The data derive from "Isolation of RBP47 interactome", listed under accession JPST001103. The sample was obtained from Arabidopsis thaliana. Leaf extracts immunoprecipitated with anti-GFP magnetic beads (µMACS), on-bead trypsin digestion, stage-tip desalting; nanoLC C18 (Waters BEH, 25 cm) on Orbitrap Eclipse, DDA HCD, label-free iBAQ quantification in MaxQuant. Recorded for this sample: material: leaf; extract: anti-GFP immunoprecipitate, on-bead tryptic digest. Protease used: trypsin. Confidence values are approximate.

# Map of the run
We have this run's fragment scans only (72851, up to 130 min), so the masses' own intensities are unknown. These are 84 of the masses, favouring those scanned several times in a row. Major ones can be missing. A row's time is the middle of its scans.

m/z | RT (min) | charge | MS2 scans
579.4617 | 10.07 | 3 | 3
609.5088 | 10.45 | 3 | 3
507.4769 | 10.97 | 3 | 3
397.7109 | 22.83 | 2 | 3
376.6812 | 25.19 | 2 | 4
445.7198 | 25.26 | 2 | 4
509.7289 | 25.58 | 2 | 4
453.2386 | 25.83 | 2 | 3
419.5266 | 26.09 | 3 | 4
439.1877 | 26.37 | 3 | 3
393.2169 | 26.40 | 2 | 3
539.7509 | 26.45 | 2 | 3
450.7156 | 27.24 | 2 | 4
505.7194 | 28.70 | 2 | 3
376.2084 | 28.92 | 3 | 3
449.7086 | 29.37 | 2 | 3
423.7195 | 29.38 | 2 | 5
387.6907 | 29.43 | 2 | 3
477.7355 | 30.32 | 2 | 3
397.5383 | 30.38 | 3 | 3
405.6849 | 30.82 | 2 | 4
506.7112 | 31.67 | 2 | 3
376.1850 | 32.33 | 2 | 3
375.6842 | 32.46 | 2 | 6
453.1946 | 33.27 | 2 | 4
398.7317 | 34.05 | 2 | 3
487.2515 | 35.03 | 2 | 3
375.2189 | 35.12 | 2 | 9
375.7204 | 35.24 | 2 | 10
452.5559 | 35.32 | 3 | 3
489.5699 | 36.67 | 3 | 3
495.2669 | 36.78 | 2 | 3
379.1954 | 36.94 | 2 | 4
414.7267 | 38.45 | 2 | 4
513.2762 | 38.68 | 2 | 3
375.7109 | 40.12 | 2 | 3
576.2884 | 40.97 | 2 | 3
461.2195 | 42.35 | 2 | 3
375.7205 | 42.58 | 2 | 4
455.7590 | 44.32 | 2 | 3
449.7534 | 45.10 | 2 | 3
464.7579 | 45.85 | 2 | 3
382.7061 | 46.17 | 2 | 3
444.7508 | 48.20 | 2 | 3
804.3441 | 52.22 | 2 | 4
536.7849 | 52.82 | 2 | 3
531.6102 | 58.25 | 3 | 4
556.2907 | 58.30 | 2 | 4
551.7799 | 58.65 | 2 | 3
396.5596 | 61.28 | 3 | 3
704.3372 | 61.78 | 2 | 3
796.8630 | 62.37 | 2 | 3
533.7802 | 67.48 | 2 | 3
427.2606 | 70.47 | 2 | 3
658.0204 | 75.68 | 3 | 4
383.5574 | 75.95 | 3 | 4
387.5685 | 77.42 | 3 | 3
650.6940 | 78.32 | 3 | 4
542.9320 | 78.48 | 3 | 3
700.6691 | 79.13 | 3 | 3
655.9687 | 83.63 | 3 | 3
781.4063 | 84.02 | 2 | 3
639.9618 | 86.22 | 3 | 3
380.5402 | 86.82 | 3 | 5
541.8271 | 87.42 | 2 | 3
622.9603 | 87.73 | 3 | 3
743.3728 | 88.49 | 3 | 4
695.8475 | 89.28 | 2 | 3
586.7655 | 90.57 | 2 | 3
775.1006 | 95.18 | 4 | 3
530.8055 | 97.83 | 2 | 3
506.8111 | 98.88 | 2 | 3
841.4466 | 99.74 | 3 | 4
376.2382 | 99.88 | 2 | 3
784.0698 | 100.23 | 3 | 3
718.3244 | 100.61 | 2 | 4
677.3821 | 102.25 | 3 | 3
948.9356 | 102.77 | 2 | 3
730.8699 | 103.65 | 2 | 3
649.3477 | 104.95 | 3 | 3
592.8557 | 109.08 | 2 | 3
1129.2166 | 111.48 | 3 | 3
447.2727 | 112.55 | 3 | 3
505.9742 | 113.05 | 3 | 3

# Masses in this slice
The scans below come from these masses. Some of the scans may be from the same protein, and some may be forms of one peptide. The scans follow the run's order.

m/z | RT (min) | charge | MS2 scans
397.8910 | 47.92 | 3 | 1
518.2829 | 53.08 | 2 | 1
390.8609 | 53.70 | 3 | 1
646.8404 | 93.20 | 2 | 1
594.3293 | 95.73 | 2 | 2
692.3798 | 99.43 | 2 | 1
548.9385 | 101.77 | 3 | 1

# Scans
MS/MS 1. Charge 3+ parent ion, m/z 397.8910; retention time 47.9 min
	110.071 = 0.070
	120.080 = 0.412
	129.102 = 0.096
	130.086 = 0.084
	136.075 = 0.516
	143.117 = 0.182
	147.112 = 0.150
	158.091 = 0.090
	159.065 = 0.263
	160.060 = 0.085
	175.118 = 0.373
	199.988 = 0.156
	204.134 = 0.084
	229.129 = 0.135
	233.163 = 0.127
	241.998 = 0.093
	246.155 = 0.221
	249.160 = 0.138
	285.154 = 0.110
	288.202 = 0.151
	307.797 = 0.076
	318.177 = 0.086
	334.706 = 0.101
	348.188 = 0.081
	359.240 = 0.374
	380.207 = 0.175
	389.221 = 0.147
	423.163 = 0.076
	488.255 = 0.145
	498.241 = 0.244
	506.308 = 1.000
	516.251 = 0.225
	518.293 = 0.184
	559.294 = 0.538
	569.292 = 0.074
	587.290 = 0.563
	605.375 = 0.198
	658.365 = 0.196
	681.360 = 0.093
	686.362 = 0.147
Candidates, best first:
- RGTGGSAVFIAR | firm
Protein: Coatomer subunit alpha-2 (At2g21390, Q9SJT9) (or a close relative)
Explained peaks: 175.118 is y1, 246.155 is y2, 359.240 is y3, 506.308 is y4, 605.375 is y5, 158.091 is b3²⁺, 516.251 is b6, 587.290 is b7, 686.362 is b8, 229.129 is y2-NH3, 498.241 is b6-H2O, 488.255 is a6, 559.294 is a7, 658.365 is a8, 120.080 is Imm-F

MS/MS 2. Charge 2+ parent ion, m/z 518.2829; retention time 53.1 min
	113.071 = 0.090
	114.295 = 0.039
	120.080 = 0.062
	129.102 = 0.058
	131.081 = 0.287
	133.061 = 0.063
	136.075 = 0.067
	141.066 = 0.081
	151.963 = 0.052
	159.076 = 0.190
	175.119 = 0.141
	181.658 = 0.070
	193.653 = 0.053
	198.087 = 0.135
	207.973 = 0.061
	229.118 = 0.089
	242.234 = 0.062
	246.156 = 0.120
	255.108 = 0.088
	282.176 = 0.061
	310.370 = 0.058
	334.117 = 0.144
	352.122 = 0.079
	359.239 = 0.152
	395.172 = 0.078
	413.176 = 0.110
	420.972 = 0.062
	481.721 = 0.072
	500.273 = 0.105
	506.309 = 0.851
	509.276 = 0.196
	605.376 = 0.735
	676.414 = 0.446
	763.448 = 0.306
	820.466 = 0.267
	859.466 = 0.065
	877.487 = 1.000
Compared with scan 1, this peptide measures about 156.10 Da lighter. Shared peaks include scan 1's y1, y2, y3, y4 and y5.
Candidates, best first:
- GTGGSAVFIAR | firm
Protein: Coatomer subunit alpha-2 (At2g21390, Q9SJT9) (or a close relative)
Explained peaks: 175.119 is y1, 246.156 is y2, 359.239 is y3, 506.309 is y4, 605.376 is y5, 676.414 is y6, 763.448 is y7, 820.466 is y8, 877.487 is y9, 159.076 is b2, 141.066 is b2-H2O, 198.087 is b3-H2O, 255.108 is b4-H2O, 413.176 is b6-H2O, 131.081 is a2, 509.276 is precursor-H2O²⁺, 120.080 is Imm-F

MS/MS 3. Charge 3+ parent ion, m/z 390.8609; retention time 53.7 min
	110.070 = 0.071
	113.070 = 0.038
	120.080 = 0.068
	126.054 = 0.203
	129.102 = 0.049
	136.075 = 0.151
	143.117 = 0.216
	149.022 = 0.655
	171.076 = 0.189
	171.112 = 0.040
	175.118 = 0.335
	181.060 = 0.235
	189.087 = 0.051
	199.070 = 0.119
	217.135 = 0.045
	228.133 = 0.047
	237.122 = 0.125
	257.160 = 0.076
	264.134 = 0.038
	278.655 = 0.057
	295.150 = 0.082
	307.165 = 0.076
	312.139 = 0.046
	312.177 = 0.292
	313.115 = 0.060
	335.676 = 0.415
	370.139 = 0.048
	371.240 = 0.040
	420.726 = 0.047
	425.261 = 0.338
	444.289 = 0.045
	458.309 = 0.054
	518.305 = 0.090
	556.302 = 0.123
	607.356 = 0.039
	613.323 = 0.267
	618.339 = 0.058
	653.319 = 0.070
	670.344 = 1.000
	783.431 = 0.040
Candidates, best first:
- ESGGGLGGMLHR | firm
Protein: Dehydrin Rab18 (RAB18, P30185)
Explained peaks: 175.118 is y1, 312.177 is y2, 425.261 is y3, 556.302 is y4, 278.655 is y4²⁺, 613.323 is y5, 307.165 is y5²⁺, 670.344 is y6, 335.676 is y6²⁺, 783.431 is y7, 420.726 is y8²⁺, 295.150 is y2-NH3, 653.319 is y6-NH3, 199.070 is b2-H2O, 313.115 is b4-H2O, 370.139 is b5-H2O, 189.087 is a2, 143.117 is internal GL-CO, 171.112 is internal GL, 228.133 is internal GGL, 110.070 is Imm-H

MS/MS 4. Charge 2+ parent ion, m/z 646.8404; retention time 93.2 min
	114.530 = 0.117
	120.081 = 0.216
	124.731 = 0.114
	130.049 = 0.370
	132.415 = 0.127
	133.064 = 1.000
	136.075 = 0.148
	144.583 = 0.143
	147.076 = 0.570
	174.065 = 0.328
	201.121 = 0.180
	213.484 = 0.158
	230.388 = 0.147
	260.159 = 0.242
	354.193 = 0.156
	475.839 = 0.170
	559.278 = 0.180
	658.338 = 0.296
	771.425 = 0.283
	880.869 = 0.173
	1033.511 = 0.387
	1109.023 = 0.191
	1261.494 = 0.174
Candidates, best first:
- SEDKVVIFDLQ | firm
Protein: Coatomer subunit alpha-2 (At2g21390, Q9SJT9) (or a close relative)
Explained peaks: 147.076 is y1, 260.159 is y2, 559.278 is b5, 658.338 is b6, 771.425 is b7, 1033.511 is b9, 130.049 is y1-NH3, 120.081 is Imm-F

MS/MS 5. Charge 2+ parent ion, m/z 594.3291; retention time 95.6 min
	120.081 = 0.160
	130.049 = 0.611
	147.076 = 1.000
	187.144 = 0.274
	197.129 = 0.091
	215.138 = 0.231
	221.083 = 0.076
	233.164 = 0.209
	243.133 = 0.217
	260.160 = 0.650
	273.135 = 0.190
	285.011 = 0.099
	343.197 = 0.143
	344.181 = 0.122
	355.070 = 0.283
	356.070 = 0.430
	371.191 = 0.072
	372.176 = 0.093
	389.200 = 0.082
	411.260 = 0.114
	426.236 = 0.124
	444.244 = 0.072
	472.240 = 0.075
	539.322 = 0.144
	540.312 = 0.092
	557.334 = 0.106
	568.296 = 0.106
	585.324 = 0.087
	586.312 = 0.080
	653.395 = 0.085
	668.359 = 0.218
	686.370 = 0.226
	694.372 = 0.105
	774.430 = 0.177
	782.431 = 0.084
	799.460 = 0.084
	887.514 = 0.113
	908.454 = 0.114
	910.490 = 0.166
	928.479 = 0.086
Candidates, best first:
- TLQTLEIELQ | firm
Explained peaks: 147.076 is y1, 260.160 is y2, 389.200 is y3, 215.138 is b2, 343.197 is b3, 444.244 is b4, 557.334 is b5, 686.370 is b6, 799.460 is b7, 130.049 is y1-NH3, 243.133 is y2-NH3, 371.191 is y3-H2O, 372.176 is y3-NH3, 197.129 is b2-H2O, 426.236 is b4-H2O, 539.322 is b5-H2O, 668.359 is b6-H2O, 782.431 is b7-NH3, 910.490 is b8-H2O, 187.144 is a2, 585.324 is precursor-H2O²⁺, 344.181 is internal TLE, 472.240 is internal QTLE

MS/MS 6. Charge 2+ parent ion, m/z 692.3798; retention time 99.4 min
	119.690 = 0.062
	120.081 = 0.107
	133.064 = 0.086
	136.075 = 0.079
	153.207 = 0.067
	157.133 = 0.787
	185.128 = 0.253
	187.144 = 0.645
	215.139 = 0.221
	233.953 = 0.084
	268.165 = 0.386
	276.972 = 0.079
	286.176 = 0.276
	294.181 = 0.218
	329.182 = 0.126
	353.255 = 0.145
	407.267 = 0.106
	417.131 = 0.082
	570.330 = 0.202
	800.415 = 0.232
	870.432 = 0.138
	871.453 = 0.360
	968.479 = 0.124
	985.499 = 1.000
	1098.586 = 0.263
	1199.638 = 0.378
Candidates, best first:
- AITINATEYIFK | firm
Protein: Coatomer subunit alpha-2 (At2g21390, Q9SJT9) (or a close relative)
Explained peaks: 294.181 is y2, 407.267 is y3, 570.330 is y4, 800.415 is y6, 871.453 is y7, 985.499 is y8, 1098.586 is y9, 1199.638 is y10, 185.128 is b2, 286.176 is b3, 968.479 is y8-NH3, 268.165 is b3-H2O, 157.133 is a2, 187.144 is internal IT-CO, 215.139 is internal IT, 329.182 is internal TIN, 120.081 is Imm-F, 136.075 is Imm-Y

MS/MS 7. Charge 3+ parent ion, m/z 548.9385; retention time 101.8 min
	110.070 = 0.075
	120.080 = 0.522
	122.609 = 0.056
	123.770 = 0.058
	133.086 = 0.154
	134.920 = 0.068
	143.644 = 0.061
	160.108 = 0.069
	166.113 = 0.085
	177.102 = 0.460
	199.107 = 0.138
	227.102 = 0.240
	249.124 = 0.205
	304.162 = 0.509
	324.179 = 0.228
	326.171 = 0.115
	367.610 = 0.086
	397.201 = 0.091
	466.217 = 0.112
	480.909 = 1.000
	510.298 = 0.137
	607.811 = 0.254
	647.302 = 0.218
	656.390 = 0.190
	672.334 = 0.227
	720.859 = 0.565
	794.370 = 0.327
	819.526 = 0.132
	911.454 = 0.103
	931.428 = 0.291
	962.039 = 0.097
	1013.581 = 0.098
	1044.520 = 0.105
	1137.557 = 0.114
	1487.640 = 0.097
Candidates, best first:
- GFPEVALHFVEDER | firm
Protein: Coatomer subunit alpha-2 (At2g21390, Q9SJT9) (or a close relative)
Explained peaks: 304.162 is y2, 647.302 is y5, 794.370 is y6, 931.428 is y7, 466.217 is y7²⁺, 1044.520 is y8, 607.811 is y10²⁺, 672.334 is y11²⁺, 720.859 is y12²⁺, 480.909 is y12³⁺, 177.102 is a2, 199.107 is internal PE-CO, 227.102 is internal PE, 326.171 is internal PEV, 110.070 is Imm-H, 120.080 is Imm-F

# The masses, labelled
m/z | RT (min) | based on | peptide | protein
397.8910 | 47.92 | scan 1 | RGTGGSAVFIAR | At2g21390 (or a close relative)
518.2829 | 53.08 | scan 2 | GTGGSAVFIAR | At2g21390 (or a close relative)
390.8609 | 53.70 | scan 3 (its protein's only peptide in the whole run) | ESGGGLGGMLHR | RAB18 (rests on one peptide)
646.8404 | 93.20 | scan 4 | SEDKVVIFDLQ | At2g21390 (or a close relative)
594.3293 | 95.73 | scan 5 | TLQTLEIELQ | -
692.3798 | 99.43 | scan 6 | AITINATEYIFK | At2g21390 (or a close relative)
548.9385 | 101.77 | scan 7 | GFPEVALHFVEDER | At2g21390 (or a close relative)

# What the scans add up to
- Scans 1, 2, 4, 6 and 7: 5 peptides of Coatomer subunit alpha-2 (At2g21390, Q9SJT9). These scans cover residues 412-423, 470-480, 591-602 and 635-648 of its 1218 residues. Each could also come from a close relative.